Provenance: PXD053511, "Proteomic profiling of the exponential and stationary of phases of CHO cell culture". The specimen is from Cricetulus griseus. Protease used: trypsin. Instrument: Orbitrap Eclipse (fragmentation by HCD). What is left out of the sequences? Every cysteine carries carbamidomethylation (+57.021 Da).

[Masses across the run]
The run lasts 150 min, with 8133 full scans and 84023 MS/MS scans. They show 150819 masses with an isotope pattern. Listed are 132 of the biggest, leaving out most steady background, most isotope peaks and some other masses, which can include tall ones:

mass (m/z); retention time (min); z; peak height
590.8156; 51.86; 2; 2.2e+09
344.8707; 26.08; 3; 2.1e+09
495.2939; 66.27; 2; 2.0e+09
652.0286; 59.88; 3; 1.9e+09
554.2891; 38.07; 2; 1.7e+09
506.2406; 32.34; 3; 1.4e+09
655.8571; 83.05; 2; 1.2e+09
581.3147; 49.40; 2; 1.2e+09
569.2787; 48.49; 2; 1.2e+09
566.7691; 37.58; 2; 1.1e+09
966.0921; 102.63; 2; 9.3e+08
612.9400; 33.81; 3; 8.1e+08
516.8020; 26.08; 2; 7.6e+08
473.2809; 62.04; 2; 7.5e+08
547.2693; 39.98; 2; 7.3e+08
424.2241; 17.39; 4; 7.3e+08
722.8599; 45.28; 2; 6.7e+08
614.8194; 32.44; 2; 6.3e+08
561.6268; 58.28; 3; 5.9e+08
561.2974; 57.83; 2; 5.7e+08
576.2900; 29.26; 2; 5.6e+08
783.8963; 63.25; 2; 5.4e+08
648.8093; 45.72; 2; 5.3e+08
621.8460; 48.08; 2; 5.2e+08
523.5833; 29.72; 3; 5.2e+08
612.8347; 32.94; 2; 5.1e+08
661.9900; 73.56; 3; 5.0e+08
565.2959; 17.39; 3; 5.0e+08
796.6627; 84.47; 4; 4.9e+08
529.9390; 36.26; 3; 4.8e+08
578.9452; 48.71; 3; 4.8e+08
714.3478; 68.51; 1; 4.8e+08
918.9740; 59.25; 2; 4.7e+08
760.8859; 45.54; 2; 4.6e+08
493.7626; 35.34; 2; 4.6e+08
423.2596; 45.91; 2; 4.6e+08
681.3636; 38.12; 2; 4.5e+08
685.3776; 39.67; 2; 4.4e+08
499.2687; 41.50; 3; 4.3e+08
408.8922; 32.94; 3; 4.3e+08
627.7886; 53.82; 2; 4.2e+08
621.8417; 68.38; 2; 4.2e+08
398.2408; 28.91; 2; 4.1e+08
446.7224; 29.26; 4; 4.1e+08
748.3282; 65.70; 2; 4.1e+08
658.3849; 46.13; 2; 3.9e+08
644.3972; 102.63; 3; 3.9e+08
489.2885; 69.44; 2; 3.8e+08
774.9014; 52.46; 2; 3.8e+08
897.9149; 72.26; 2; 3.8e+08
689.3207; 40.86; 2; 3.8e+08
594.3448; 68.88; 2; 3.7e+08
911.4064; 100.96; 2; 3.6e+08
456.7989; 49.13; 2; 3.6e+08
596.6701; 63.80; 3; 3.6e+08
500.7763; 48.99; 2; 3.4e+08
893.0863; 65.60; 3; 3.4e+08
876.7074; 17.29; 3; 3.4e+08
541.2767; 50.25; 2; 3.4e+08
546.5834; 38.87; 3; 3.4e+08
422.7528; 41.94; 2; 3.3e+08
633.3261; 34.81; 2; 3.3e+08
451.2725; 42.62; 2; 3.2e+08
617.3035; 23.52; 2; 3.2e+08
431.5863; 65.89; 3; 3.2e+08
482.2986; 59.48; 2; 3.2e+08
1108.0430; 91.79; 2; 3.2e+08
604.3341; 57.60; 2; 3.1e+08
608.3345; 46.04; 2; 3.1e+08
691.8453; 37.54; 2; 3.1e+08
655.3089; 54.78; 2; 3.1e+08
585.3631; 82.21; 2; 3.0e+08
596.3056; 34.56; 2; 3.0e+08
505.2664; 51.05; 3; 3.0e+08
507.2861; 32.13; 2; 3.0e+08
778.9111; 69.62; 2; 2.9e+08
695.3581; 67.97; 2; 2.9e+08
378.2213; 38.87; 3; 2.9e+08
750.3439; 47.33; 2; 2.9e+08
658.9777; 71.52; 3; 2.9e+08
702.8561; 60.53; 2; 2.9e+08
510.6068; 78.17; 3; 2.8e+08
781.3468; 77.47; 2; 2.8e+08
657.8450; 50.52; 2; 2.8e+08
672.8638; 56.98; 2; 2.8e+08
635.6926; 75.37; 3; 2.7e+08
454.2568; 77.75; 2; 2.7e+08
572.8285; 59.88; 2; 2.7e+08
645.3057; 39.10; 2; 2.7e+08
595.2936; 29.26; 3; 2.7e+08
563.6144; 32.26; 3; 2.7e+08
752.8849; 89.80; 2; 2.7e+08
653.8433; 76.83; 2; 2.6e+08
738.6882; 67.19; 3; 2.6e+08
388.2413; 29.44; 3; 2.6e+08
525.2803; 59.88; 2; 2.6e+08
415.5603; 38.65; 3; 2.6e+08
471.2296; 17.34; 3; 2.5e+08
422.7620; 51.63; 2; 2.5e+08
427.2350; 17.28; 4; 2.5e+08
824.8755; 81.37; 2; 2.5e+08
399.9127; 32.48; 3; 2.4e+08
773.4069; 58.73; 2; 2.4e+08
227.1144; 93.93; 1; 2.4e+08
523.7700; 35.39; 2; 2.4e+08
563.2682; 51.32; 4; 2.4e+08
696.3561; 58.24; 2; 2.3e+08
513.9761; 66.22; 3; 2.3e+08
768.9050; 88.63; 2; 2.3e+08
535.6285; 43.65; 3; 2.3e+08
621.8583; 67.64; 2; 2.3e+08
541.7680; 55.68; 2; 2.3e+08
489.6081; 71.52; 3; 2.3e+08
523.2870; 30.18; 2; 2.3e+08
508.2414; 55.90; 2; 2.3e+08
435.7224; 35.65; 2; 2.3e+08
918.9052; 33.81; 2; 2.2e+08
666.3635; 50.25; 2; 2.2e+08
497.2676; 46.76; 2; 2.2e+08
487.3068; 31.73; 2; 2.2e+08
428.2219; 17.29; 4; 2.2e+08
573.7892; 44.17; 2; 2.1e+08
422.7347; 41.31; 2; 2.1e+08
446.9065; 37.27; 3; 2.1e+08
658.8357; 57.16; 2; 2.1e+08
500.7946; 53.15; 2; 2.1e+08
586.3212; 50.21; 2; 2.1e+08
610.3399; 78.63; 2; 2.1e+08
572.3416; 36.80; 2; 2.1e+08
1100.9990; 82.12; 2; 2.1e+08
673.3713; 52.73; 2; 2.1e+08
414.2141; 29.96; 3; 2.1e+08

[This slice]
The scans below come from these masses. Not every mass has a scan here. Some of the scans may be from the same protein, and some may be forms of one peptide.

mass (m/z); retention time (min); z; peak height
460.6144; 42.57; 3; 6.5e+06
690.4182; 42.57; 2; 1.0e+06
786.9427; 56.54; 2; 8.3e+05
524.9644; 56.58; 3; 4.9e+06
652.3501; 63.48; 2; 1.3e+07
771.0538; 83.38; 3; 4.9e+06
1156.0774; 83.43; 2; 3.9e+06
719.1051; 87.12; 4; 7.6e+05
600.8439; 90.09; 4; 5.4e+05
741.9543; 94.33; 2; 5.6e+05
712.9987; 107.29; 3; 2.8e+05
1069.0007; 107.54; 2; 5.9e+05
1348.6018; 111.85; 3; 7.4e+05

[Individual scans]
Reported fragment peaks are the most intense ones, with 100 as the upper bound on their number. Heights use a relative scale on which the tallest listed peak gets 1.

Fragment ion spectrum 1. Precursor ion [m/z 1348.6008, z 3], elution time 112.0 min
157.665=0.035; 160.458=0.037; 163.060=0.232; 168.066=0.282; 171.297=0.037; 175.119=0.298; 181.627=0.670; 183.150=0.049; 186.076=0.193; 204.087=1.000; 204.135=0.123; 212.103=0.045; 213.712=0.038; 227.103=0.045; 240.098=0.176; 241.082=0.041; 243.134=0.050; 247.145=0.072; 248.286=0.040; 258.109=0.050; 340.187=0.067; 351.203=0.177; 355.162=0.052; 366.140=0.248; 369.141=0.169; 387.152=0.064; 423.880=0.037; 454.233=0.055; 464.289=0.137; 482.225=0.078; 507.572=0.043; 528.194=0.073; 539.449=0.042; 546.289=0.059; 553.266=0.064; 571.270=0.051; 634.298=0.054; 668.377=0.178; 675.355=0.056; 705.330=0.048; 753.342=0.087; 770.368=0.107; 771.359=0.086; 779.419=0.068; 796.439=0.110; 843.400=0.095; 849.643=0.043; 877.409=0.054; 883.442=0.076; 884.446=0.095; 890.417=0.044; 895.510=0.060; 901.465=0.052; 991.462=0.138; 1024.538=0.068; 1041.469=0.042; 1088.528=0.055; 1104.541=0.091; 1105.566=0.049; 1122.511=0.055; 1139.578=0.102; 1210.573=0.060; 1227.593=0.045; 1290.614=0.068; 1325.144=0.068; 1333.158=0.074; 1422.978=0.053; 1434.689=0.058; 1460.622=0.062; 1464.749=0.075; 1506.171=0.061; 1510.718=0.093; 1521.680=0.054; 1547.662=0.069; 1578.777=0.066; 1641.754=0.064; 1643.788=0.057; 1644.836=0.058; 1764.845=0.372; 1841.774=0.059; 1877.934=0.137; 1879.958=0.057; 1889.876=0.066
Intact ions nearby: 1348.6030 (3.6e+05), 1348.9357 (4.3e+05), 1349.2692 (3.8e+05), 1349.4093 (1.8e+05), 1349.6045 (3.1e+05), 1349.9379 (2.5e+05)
Peptide: GTDVN[+1378.4757]TTVIGENDPIDEVQGFLFGK
Confidence in the match: 0.90
Assignments:
204.09,HexNAc
1764.85,y16
168.07,HexNAc-2H2O
366.14,HexHexNAc
186.08,HexNAc-H2O
668.38,y6
351.20,y3
1877.93,y17
464.29,y4
204.14,y2
796.44,y7
770.37,b8-H2O
1139.58,y10
884.45,b9-NH3
771.36,b8-NH3
1464.75,y13
1333.16,Y0²⁺
528.19,Hex2HexNAc
1024.54,y9
779.42,y7-NH3
1578.78,y14
1641.75,b16
895.51,y8
1434.69,Y1²⁺
675.36,y12²⁺
355.16,b4-H2O
901.47,b9

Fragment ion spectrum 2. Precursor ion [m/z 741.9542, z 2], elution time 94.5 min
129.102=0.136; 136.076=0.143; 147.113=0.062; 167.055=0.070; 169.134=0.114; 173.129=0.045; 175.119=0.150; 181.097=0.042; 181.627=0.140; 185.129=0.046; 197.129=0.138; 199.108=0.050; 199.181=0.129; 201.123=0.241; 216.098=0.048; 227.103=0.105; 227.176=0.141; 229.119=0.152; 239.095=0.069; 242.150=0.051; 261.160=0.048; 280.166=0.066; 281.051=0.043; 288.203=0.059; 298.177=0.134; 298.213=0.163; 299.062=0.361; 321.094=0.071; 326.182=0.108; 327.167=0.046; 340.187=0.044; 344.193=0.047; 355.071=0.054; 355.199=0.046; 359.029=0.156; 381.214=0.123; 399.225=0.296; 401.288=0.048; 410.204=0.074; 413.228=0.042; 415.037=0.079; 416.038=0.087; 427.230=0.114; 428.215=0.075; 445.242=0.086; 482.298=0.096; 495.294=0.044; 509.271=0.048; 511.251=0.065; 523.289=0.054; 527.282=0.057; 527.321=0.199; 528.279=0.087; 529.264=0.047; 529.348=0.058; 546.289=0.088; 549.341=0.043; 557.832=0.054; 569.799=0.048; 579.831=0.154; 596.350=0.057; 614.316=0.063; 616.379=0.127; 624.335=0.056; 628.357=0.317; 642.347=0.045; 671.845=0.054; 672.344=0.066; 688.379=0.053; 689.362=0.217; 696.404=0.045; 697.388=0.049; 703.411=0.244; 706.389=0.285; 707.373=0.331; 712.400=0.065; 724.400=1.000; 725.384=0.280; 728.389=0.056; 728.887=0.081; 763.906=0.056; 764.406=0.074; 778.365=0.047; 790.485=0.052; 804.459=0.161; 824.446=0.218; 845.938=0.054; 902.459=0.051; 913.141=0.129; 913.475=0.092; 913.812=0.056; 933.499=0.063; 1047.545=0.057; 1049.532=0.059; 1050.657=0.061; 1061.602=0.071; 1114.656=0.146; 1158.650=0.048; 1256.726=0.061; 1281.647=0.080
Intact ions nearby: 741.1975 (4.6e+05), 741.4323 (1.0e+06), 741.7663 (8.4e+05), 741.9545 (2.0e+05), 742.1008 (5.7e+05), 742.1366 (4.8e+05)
Peptide: ILAAPVELALVVM[+15.9949]K
Confidence in the match: 0.90
Assignments:
298.21,b3
1114.66,y10
227.18,b2
129.10,y1-H2O
199.18,a2
147.11,y1
1050.66,y10-CH4SO
1256.73,y12
557.83,y10²⁺
Apparently also in the isolation window: VEPPELPEDLKHWIAYNETSSQLLR (4+), giving y1 175.12, b2 229.12, y2 288.20, y3 401.29, y4 529.35, y5 616.38, y6 703.41, y7 804.46, y8 933.50, y9 1047.55, y11 1281.65

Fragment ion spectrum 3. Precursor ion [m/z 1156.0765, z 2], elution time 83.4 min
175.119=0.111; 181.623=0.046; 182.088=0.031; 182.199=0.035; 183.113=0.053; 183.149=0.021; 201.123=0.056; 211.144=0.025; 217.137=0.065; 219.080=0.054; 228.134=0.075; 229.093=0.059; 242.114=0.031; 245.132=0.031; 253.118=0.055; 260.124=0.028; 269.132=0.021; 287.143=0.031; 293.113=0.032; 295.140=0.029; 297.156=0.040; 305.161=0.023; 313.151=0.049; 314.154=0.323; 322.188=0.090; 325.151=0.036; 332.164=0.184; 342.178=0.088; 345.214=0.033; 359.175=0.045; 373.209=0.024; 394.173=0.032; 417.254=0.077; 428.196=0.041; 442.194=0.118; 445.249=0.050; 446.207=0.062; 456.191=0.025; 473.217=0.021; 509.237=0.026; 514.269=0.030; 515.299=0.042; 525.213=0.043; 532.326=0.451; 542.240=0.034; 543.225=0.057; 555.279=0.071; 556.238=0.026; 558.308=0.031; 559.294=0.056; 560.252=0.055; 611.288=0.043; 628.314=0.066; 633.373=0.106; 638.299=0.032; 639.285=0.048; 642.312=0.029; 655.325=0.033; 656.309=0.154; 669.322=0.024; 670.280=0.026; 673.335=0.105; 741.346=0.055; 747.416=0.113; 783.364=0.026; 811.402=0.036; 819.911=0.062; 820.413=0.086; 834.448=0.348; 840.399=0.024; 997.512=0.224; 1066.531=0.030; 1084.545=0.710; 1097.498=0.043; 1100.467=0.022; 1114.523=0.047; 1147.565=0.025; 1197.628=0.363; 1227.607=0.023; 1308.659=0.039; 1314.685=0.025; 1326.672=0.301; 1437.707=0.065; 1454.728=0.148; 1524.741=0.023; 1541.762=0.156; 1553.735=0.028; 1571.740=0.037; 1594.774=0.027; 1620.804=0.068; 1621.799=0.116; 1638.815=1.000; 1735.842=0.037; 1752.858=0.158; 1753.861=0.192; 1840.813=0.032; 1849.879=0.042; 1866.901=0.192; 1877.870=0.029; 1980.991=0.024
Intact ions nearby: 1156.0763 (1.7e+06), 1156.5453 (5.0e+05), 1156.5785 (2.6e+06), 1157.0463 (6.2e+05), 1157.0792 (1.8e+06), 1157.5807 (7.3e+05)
Peptide: ISMINNPSQEISYSNTPIFR
Confidence in the match: 0.99
Assignments:
1638.82,y14
1084.55,y9
532.33,y4
1197.63,y10
834.45,y7
314.15,b3-H2O
1326.67,y11
997.51,y8
1866.90,y16
1753.86,y15 M+1
332.16,b3
1752.86,y15
1541.76,y13
656.31,b6-NH3
1454.73,y12
442.19,int(PSQE)
1621.80,y14-NH3
747.42,y6
175.12,y1
633.37,y5
673.34,b6
322.19,y2
342.18,int(INN)
820.41,y14²⁺ M+1
417.25,a4
228.13,int(IN)
555.28,int(PSQEI)
1620.80,y14-H2O
1437.71,y12-NH3
217.14,int(MI-CO)
446.21,int(SMIN)
819.91,y14²⁺
229.09,int(NN)
559.29,b5
201.12,b2
219.08,int(SM)
183.11,b2-H2O
445.25,b4
313.15,int(PSQ)
1114.52,b10
359.18,int(MIN)
1097.50,b10-NH3
1849.88,y16-NH3
515.30,y4-NH3
1308.66,y11-H2O
1735.84,y15-NH3
811.40,y14-NH3²⁺
655.33,b6-H2O
245.13,int(MI)
1066.53,y9-H2O
642.31,int(PSQEIS)
295.14,int(PSQ-H2O)
1147.57,parent-NH3²⁺
211.14,int(PI)
840.40,b8-NH3
1524.74,y13-NH3
1227.61,b11
305.16,y2-NH3
183.15,int(PI-CO)
473.22,int(MINN)

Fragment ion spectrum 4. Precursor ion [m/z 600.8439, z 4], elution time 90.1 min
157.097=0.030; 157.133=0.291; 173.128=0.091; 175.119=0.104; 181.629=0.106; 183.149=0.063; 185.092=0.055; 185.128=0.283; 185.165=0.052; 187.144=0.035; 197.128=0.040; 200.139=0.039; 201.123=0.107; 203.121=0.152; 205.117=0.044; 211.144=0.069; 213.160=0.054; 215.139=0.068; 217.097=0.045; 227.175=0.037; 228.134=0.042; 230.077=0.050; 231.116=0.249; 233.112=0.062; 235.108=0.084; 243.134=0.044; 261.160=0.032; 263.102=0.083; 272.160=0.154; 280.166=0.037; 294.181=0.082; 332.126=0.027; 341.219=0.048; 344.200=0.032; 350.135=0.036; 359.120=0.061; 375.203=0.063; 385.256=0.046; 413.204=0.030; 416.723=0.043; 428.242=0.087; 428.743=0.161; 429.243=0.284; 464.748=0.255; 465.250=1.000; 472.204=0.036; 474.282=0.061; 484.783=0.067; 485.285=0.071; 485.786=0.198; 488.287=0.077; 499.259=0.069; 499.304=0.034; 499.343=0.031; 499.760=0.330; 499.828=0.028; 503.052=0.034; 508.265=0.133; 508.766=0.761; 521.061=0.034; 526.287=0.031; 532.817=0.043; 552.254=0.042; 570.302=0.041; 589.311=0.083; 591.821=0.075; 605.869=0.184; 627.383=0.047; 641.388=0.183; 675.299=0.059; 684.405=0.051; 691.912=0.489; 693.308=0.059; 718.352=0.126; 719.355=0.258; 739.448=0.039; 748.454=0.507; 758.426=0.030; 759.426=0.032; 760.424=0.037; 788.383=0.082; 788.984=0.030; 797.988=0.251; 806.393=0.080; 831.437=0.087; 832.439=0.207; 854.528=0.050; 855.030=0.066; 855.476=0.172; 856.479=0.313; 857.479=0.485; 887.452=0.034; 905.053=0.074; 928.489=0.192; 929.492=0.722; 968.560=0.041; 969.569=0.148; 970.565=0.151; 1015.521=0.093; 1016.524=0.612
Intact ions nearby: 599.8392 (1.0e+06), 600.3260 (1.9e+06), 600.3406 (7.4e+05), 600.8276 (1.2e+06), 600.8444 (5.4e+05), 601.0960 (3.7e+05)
Peptide: FDSLETLVLTAPDRPKPLLFK
Confidence in the match: 0.99
Assignments:
748.45,y13²⁺
691.91,y12²⁺
797.99,y14²⁺
605.87,y10²⁺
641.39,y11²⁺
969.57,y17²⁺
235.11,a2
263.10,b2
294.18,y2
788.38,b7-H2O
806.39,b7
905.05,y16²⁺
855.03,y15²⁺ M+1
693.31,b6
675.30,b6-H2O
854.53,y15²⁺
739.45,y13-H2O²⁺
350.14,b3
499.30,y13³⁺
887.45,b8-H2O
788.98,y14-H2O²⁺
499.83,y8²⁺
332.13,b3-H2O

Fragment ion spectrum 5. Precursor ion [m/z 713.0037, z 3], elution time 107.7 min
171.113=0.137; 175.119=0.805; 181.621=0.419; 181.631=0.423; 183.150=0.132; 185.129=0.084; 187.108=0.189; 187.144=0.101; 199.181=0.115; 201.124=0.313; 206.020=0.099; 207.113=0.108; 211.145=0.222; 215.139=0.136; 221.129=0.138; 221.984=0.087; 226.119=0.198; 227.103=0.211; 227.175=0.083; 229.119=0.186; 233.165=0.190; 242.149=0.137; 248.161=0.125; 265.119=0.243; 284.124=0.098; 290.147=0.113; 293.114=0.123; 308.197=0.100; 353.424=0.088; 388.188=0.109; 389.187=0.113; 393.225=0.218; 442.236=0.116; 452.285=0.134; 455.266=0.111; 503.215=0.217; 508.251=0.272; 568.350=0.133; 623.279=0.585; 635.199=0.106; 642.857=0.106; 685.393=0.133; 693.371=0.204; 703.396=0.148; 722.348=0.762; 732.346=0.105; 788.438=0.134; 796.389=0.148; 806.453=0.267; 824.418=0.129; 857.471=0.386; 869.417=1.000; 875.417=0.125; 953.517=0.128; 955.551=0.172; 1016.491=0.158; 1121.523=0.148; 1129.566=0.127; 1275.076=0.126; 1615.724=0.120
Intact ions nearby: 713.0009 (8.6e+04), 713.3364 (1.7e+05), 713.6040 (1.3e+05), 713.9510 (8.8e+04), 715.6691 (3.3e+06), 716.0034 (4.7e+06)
Peptide: EYLDLTASNNFFVDDFAR
Confidence in the match: 0.90
Assignments:
869.42,y7
175.12,y1
722.35,y6
623.28,y5
508.25,y4
265.12,a2
393.23,y3
503.22,b4-H2O
1016.49,y8
1121.52,b10
875.42,b8-H2O
293.11,b2
388.19,b3-H2O

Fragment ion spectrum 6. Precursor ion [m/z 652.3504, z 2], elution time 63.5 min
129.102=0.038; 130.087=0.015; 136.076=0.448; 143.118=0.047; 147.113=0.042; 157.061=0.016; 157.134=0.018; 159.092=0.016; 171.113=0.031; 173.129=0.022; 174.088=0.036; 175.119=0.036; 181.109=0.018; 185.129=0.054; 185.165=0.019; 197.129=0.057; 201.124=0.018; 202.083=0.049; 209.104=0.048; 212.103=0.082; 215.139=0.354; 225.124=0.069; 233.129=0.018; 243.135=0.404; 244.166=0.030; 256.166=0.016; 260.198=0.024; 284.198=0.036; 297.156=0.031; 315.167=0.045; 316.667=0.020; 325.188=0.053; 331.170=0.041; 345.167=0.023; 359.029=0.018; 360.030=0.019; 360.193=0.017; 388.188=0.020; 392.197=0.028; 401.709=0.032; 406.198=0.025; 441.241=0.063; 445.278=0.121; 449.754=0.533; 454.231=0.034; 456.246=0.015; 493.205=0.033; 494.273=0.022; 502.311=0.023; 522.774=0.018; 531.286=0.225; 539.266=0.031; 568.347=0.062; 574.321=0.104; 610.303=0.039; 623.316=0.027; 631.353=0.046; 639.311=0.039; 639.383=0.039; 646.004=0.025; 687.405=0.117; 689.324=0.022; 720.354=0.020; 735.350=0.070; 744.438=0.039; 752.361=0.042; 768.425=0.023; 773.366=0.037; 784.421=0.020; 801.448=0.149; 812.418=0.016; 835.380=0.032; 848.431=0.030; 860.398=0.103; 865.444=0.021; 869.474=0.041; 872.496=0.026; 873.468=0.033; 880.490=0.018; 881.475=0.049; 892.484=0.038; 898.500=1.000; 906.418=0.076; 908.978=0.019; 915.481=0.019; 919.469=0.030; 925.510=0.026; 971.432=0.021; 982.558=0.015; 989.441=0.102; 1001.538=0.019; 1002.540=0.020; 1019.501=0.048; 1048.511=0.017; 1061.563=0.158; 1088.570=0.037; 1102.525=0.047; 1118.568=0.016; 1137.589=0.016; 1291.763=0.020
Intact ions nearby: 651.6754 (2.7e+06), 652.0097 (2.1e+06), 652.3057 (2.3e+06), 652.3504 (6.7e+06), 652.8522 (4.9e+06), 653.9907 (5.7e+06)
Peptide: ELYPNLEGQLK
Confidence in the match: 0.99
Assignments:
898.50,y8
449.75,y8²⁺
136.08,imm. Y
243.14,b2
215.14,a2
531.29,y9²⁺
1061.56,y9
801.45,y7
445.28,y4
687.41,y6
574.32,y5
212.10,int(PN)
225.12,b2-H2O
441.24,y8-NH3²⁺
325.19,int(PNL)
881.48,y8-NH3
147.11,y1
639.31,int(PNLEGQ)
129.10,y1-H2O
454.23,int(PNLE)
406.20,b3
260.20,y2
388.19,b3-H2O
784.42,y7-NH3
880.49,y8-H2O
522.77,y9-NH3²⁺
130.09,y1-NH3
Apparently also in the isolation window: HATALEELSEQLEQAKR (3+), giving y1 175.12, b2 209.10, b5 494.27, y4 502.31, b6 623.32, y5 631.35, y6 744.44, b7 752.36, b8 865.44, y7 872.50, y8 1001.54, y9 1088.57

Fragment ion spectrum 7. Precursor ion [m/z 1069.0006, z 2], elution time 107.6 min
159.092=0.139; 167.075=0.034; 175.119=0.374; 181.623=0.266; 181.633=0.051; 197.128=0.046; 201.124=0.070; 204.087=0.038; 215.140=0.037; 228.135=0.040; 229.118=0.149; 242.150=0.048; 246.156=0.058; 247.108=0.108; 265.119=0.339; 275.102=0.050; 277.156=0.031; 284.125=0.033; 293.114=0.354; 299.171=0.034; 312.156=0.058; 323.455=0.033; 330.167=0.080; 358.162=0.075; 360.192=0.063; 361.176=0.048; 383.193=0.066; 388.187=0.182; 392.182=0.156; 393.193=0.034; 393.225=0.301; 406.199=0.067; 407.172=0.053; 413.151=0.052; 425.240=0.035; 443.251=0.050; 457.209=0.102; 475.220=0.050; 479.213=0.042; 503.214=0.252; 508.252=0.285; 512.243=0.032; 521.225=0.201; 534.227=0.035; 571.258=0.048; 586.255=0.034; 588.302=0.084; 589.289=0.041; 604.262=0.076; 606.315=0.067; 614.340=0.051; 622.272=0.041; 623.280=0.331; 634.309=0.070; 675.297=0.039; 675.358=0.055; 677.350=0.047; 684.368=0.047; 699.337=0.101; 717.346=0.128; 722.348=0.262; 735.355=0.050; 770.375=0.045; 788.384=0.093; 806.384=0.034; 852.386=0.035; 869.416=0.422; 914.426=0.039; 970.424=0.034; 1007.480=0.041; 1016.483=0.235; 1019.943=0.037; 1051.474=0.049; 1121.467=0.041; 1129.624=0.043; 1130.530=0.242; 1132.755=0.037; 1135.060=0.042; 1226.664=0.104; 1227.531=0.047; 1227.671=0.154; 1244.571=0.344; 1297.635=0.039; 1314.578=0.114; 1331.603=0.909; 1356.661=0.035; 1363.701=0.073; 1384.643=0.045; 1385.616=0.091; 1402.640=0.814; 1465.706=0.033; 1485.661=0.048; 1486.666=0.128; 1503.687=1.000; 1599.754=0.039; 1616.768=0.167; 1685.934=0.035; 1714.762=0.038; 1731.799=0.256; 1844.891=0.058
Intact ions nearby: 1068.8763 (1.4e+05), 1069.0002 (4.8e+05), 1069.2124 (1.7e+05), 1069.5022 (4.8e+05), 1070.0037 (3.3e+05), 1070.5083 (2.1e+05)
Same neutral mass as scan 5, at another charge and at about the same time. Recurring here: that scan's b2, y1, y3, y4, y5, y6, y7 and y8.
Peptide: EYLDLTASNNFFVDDFAR
Confidence in the match: 0.99
Assignments:
1503.69,y13
1331.60,y11
1402.64,y12
869.42,y7
175.12,y1
293.11,b2
1244.57,y10
265.12,a2
623.28,y5
393.23,y3
508.25,y4
722.35,y6
1731.80,y15
503.21,b4-H2O
1130.53,y9
1016.48,y8
521.23,b4
388.19,b3-H2O
1616.77,y14
392.18,int(YLD)
229.12,int(LD)
717.35,b6-H2O
1486.67,y13-NH3
1314.58,y11-NH3
788.38,b7-H2O
1385.62,y12-NH3
330.17,int(DLT)
634.31,b5
201.12,int(LD-CO)
606.32,a5
406.20,b3
312.16,int(DLT-H2O)
1844.89,y16
246.16,y2
735.36,b6
443.25,int(LDLT)
275.10,b2-H2O
197.13,int(LT-H2O)
914.43,y16-NH3²⁺
1599.75,y14-NH3
1714.76,y15-NH3
215.14,int(LT)
852.39,y7-NH3
277.16,int(YL)
Apparently also in the isolation window: GYWASLDASTQTTHELTIPNNLIGCIIGR (3+), giving b3 407.17, y6 675.36, y10 1129.62, y11 1226.66

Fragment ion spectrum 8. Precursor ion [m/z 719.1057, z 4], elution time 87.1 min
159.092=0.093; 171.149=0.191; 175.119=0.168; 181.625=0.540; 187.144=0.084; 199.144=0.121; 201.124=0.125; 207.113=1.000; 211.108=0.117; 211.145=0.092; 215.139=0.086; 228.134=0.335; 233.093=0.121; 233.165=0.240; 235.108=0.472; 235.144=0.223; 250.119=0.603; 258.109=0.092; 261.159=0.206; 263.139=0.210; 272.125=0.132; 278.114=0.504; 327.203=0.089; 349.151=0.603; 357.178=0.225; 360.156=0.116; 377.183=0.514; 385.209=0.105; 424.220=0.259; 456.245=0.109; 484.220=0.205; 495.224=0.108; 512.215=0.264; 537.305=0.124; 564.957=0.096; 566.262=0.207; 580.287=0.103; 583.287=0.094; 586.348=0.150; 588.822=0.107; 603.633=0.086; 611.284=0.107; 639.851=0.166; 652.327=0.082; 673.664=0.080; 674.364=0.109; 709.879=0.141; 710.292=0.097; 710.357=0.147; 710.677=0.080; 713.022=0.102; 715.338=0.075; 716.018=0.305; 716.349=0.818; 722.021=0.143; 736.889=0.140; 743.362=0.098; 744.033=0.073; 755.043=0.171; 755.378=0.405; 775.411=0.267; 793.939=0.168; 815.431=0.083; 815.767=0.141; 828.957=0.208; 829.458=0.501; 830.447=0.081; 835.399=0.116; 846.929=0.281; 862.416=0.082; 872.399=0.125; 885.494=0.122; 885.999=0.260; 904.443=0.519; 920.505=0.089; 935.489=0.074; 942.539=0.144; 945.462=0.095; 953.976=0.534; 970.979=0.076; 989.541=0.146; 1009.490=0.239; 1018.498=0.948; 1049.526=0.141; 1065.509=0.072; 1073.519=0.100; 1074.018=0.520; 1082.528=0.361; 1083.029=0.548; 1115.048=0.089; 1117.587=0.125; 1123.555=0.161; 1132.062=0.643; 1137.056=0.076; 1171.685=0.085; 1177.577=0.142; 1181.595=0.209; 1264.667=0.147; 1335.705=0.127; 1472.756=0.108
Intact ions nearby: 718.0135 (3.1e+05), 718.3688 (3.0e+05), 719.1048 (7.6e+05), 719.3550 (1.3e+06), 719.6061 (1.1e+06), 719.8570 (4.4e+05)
Peptide: AYNYVVQEVDGYHAFQTLTHIYNK
Confidence in the match: 0.99
Assignments:
207.11,a2
1018.50,y17²⁺
1132.06,y19²⁺
250.12,int(YN-CO)
349.15,b3
1083.03,y18²⁺ M+1
953.98,y16²⁺
1074.02,y18-NH3²⁺
904.44,y15²⁺
377.18,int(NYV)
278.11,int(YN)
235.11,b2
755.38,y19³⁺ M+1
1082.53,y18²⁺
228.13,int(VQ)
846.93,y14²⁺
775.41,y6
512.22,b4
424.22,y3
1009.49,y17-H2O²⁺
357.18,int(VQE)
235.14,int(YV-CO)
263.14,int(YV)
1181.60,y20²⁺
261.16,y2
484.22,a4
171.15,int(VV-CO)
755.04,y19³⁺
1123.56,y19-NH3²⁺
1264.67,y10
710.36,b6
989.54,y8
722.02,y18³⁺
736.89,y12²⁺
272.13,int(VDG)
1335.71,y11
537.31,y4
199.14,int(VV)
674.36,y5
456.25,int(VVQE)
1472.76,y12
611.28,b5
1073.52,y18-H2O²⁺
564.96,y14³⁺
945.46,y16-NH3²⁺
583.29,a5
258.11,int(QE)
327.20,int(VVQ)
215.14,int(TL)
187.14,int(TL-CO)

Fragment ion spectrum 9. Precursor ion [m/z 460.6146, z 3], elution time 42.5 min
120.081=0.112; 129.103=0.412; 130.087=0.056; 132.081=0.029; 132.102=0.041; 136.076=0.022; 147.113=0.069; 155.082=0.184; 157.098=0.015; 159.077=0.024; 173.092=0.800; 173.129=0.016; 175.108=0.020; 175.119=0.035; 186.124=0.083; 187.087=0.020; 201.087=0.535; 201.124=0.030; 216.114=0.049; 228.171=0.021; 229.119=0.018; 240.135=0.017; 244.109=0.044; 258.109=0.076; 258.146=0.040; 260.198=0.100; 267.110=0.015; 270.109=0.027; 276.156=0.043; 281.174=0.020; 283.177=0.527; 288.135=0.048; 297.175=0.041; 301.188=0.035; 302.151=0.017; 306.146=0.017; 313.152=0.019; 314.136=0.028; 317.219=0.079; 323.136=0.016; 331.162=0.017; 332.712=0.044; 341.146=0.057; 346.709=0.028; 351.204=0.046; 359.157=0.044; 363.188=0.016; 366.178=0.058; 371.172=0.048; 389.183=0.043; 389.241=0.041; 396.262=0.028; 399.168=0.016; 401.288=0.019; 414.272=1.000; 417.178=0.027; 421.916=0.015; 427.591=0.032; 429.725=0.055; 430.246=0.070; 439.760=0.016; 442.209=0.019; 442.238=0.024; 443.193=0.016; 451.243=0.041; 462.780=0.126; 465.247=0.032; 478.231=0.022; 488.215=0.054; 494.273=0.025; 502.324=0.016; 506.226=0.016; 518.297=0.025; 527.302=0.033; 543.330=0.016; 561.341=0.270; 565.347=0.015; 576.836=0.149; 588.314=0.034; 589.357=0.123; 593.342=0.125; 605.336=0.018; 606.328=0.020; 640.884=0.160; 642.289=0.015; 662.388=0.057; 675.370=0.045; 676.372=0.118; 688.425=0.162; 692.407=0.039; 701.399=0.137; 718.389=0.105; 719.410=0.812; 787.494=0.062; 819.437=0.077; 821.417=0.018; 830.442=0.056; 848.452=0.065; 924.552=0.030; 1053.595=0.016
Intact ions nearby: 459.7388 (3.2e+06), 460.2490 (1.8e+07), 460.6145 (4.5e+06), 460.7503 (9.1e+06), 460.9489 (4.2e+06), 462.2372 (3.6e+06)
Peptide: VKVEHVVSILEK
Confidence in the match: 0.99
Assignments:
129.10,y1-H2O
688.43,y6
640.88,y11²⁺
576.84,y10²⁺
462.78,y8²⁺
593.34,b5
589.36,y5
147.11,y1
787.49,y7
130.09,y1-NH3
276.16,y2
297.18,b5²⁺
389.24,y3
258.15,y2-H2O
692.41,b6
527.30,y9²⁺
427.59,y11³⁺
924.55,y8
346.71,b6²⁺
518.30,y9-H2O²⁺
228.17,b2
1053.60,y9
502.32,y4
439.76,b8²⁺
565.35,a5

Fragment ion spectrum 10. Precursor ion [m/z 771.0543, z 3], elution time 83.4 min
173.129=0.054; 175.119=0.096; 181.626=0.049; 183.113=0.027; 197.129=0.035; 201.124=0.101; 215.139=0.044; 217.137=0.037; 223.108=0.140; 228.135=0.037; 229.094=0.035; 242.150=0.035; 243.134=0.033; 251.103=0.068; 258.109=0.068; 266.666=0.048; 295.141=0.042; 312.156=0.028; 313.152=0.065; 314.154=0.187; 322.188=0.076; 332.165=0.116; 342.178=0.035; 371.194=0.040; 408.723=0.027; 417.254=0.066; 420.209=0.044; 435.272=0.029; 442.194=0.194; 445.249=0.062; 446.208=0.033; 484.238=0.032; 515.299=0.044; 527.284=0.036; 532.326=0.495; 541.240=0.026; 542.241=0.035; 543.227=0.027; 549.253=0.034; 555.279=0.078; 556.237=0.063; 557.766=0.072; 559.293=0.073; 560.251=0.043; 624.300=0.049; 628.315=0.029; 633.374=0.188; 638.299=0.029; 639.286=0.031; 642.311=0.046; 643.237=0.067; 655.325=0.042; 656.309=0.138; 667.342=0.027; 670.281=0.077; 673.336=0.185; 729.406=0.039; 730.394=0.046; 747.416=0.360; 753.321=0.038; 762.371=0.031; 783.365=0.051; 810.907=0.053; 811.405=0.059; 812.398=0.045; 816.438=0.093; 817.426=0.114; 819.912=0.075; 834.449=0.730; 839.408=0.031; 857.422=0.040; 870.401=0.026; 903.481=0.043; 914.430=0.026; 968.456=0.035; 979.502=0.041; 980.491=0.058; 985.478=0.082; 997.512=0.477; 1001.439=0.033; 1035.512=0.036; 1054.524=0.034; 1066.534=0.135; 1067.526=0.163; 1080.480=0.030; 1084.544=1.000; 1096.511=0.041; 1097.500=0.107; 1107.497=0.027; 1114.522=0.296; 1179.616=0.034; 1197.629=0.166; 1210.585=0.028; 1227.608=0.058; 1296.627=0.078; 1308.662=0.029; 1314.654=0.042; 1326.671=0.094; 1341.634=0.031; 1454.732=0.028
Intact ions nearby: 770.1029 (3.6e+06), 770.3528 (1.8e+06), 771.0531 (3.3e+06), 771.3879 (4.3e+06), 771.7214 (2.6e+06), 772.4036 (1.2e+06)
The same neutral mass as scan 3, in a different charge state and at about the same time. Recurring here: that scan's y6, y7, y8, y9, y10, y11, y12 and y14²⁺.
Peptide: ISMINNPSQEISYSNTPIFR
Confidence in the match: 0.99
Assignments:
1084.54,y9
834.45,y7
532.33,y4
997.51,y8
747.42,y6
1114.52,b10
442.19,int(PSQE)
633.37,y5
314.15,b3-H2O
673.34,b6
1197.63,y10
1067.53,y9-NH3
223.11,int(SY-CO)
656.31,b6-NH3
1066.53,y9-H2O
332.17,b3
817.43,y7-NH3
1097.50,b10-NH3
201.12,b2
175.12,y1
1326.67,y11
816.44,y7-H2O
985.48,b9
555.28,int(PSQEI)
1296.63,b12-H2O
322.19,y2
819.91,y14²⁺
559.29,b5
258.11,int(QE)
251.10,int(SY)
417.25,a4
313.15,int(PSQ)
445.25,b4
811.41,y14-NH3²⁺
1227.61,b11
980.49,y8-NH3
173.13,a2
810.91,y14-H2O²⁺
266.67,y4²⁺
642.31,int(PSQEIS)
730.39,y6-NH3
515.30,y4-NH3
215.14,int(EI-CO)
655.33,b6-H2O
295.14,int(PSQ-H2O)
1096.51,b10-H2O
979.50,y8-H2O
857.42,b8
371.19,int(QEI)
729.41,y6-H2O
228.14,int(IN)
229.09,int(NN)
342.18,int(INN)
968.46,b9-NH3
1179.62,y10-H2O
243.13,int(EI)
446.21,int(SMIN)
839.41,b8-H2O
1308.66,y11-H2O
435.27,y3
1454.73,y12
1210.59,b11-NH3
183.11,b2-H2O
408.72,y7-H2O²⁺

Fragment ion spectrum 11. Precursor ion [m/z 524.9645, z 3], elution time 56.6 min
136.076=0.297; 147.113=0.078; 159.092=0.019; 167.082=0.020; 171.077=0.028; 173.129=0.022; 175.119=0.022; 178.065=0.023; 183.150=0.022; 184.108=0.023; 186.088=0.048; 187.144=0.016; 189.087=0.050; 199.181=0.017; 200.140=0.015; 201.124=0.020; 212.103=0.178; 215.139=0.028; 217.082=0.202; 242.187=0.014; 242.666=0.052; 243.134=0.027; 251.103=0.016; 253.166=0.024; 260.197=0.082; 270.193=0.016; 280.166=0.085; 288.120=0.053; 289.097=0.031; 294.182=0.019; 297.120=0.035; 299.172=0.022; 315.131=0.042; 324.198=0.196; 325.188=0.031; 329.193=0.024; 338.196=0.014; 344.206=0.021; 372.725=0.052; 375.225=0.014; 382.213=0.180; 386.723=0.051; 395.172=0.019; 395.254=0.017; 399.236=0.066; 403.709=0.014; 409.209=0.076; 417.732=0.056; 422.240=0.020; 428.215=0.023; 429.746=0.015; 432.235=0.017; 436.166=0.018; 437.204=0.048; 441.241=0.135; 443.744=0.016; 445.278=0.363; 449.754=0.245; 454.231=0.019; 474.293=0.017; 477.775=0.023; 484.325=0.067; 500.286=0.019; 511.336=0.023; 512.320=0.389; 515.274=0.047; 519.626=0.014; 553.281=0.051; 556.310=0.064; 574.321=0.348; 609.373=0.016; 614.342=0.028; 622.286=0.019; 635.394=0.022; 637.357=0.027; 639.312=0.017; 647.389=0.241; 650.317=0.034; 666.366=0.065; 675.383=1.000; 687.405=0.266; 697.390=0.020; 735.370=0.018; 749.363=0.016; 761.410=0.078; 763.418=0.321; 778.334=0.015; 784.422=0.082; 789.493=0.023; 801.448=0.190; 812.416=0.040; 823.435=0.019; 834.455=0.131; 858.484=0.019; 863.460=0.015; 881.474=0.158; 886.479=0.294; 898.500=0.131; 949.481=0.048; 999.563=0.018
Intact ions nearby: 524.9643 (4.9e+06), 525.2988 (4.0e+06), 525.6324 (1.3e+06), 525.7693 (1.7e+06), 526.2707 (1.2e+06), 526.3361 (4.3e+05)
Against scan 6, this peptide measures about 269.19 Da heavier. Recurring here: scan 6's y1, y2, y4, y5, y6, y7, y8 and y8²⁺. Shifted by that mass: scan 6's b2 to 512.32 (b4 here), b3 to 675.38 (b5 here).
Peptide: LRELYPNLEGQLK
Confidence in the match: 0.99
Assignments:
675.38,b5
512.32,b4
445.28,y4
574.32,y5
136.08,imm. Y
886.48,b7
687.41,y6
449.75,y8²⁺
647.39,a5
801.45,y7
382.21,b3-NH3
212.10,int(PN)
881.47,y8-NH3
441.24,y8-NH3²⁺
898.50,y8
260.20,y2
784.42,y7-NH3
147.11,y1
484.33,a4
399.24,b3
556.31,y5-H2O
386.72,b6²⁺
186.09,int(GQ)
315.13,int(EGQ)
297.12,int(EGQ-H2O)
325.19,int(PNL)
215.14,int(EL-CO)
243.13,int(EL)
329.19,b5-H2O²⁺
253.17,b2-NH3
184.11,int(PN-CO)
428.22,int(LEGQ)
299.17,int(GQL)
344.21,y6²⁺
500.29,b8²⁺
454.23,int(PNLE)
858.48,a7
999.56,b8
639.31,int(PNLEGQ)
270.19,b2
443.74,b7²⁺
242.19,y2-H2O
338.20,b5²⁺
Apparently also in the isolation window: TDAPLMQFK (2+), giving b2 217.08, b3 288.12, y2 294.18, y3 422.24, y4 553.28, y5 666.37, y6 763.42, y7 834.46, y8 949.48

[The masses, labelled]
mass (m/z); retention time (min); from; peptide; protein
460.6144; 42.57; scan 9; VKVEHVVSILEK; Uggt1
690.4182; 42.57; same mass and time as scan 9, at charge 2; VKVEHVVSILEK; Uggt1
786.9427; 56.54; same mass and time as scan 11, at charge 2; LRELYPNLEGQLK; Uggt1
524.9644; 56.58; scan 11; LRELYPNLEGQLK; Uggt1
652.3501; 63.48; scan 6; ELYPNLEGQLK; Uggt1
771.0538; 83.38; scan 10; ISMINNPSQEISYSNTPIFR; Uggt1
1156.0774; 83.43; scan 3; ISMINNPSQEISYSNTPIFR; Uggt1
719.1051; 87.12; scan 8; AYNYVVQEVDGYHAFQTLTHIYNK; Uggt1
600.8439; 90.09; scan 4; FDSLETLVLTAPDRPKPLLFK; Uggt1
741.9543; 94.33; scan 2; ILAAPVELALVVM[+15.9949]K; Uggt1
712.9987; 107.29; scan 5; EYLDLTASNNFFVDDFAR; Uggt1
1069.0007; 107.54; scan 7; EYLDLTASNNFFVDDFAR; Uggt1
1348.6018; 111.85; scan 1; GTDVN[+1378.4757]TTVIGENDPIDEVQGFLFGK; Uggt1

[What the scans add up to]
- Scans 1, 2, 3, 4, 5, 6, 7, 8, 9, 10 and 11: 9 peptides of UDP-glucose:glycoprotein glucosyltransferase 1 (Uggt1, A0A9J7EYJ7). These scans cover residues 171-191, 275-312, 344-357, 564-587, 594-605, 715-732 and 803-822 of its 1555 residues.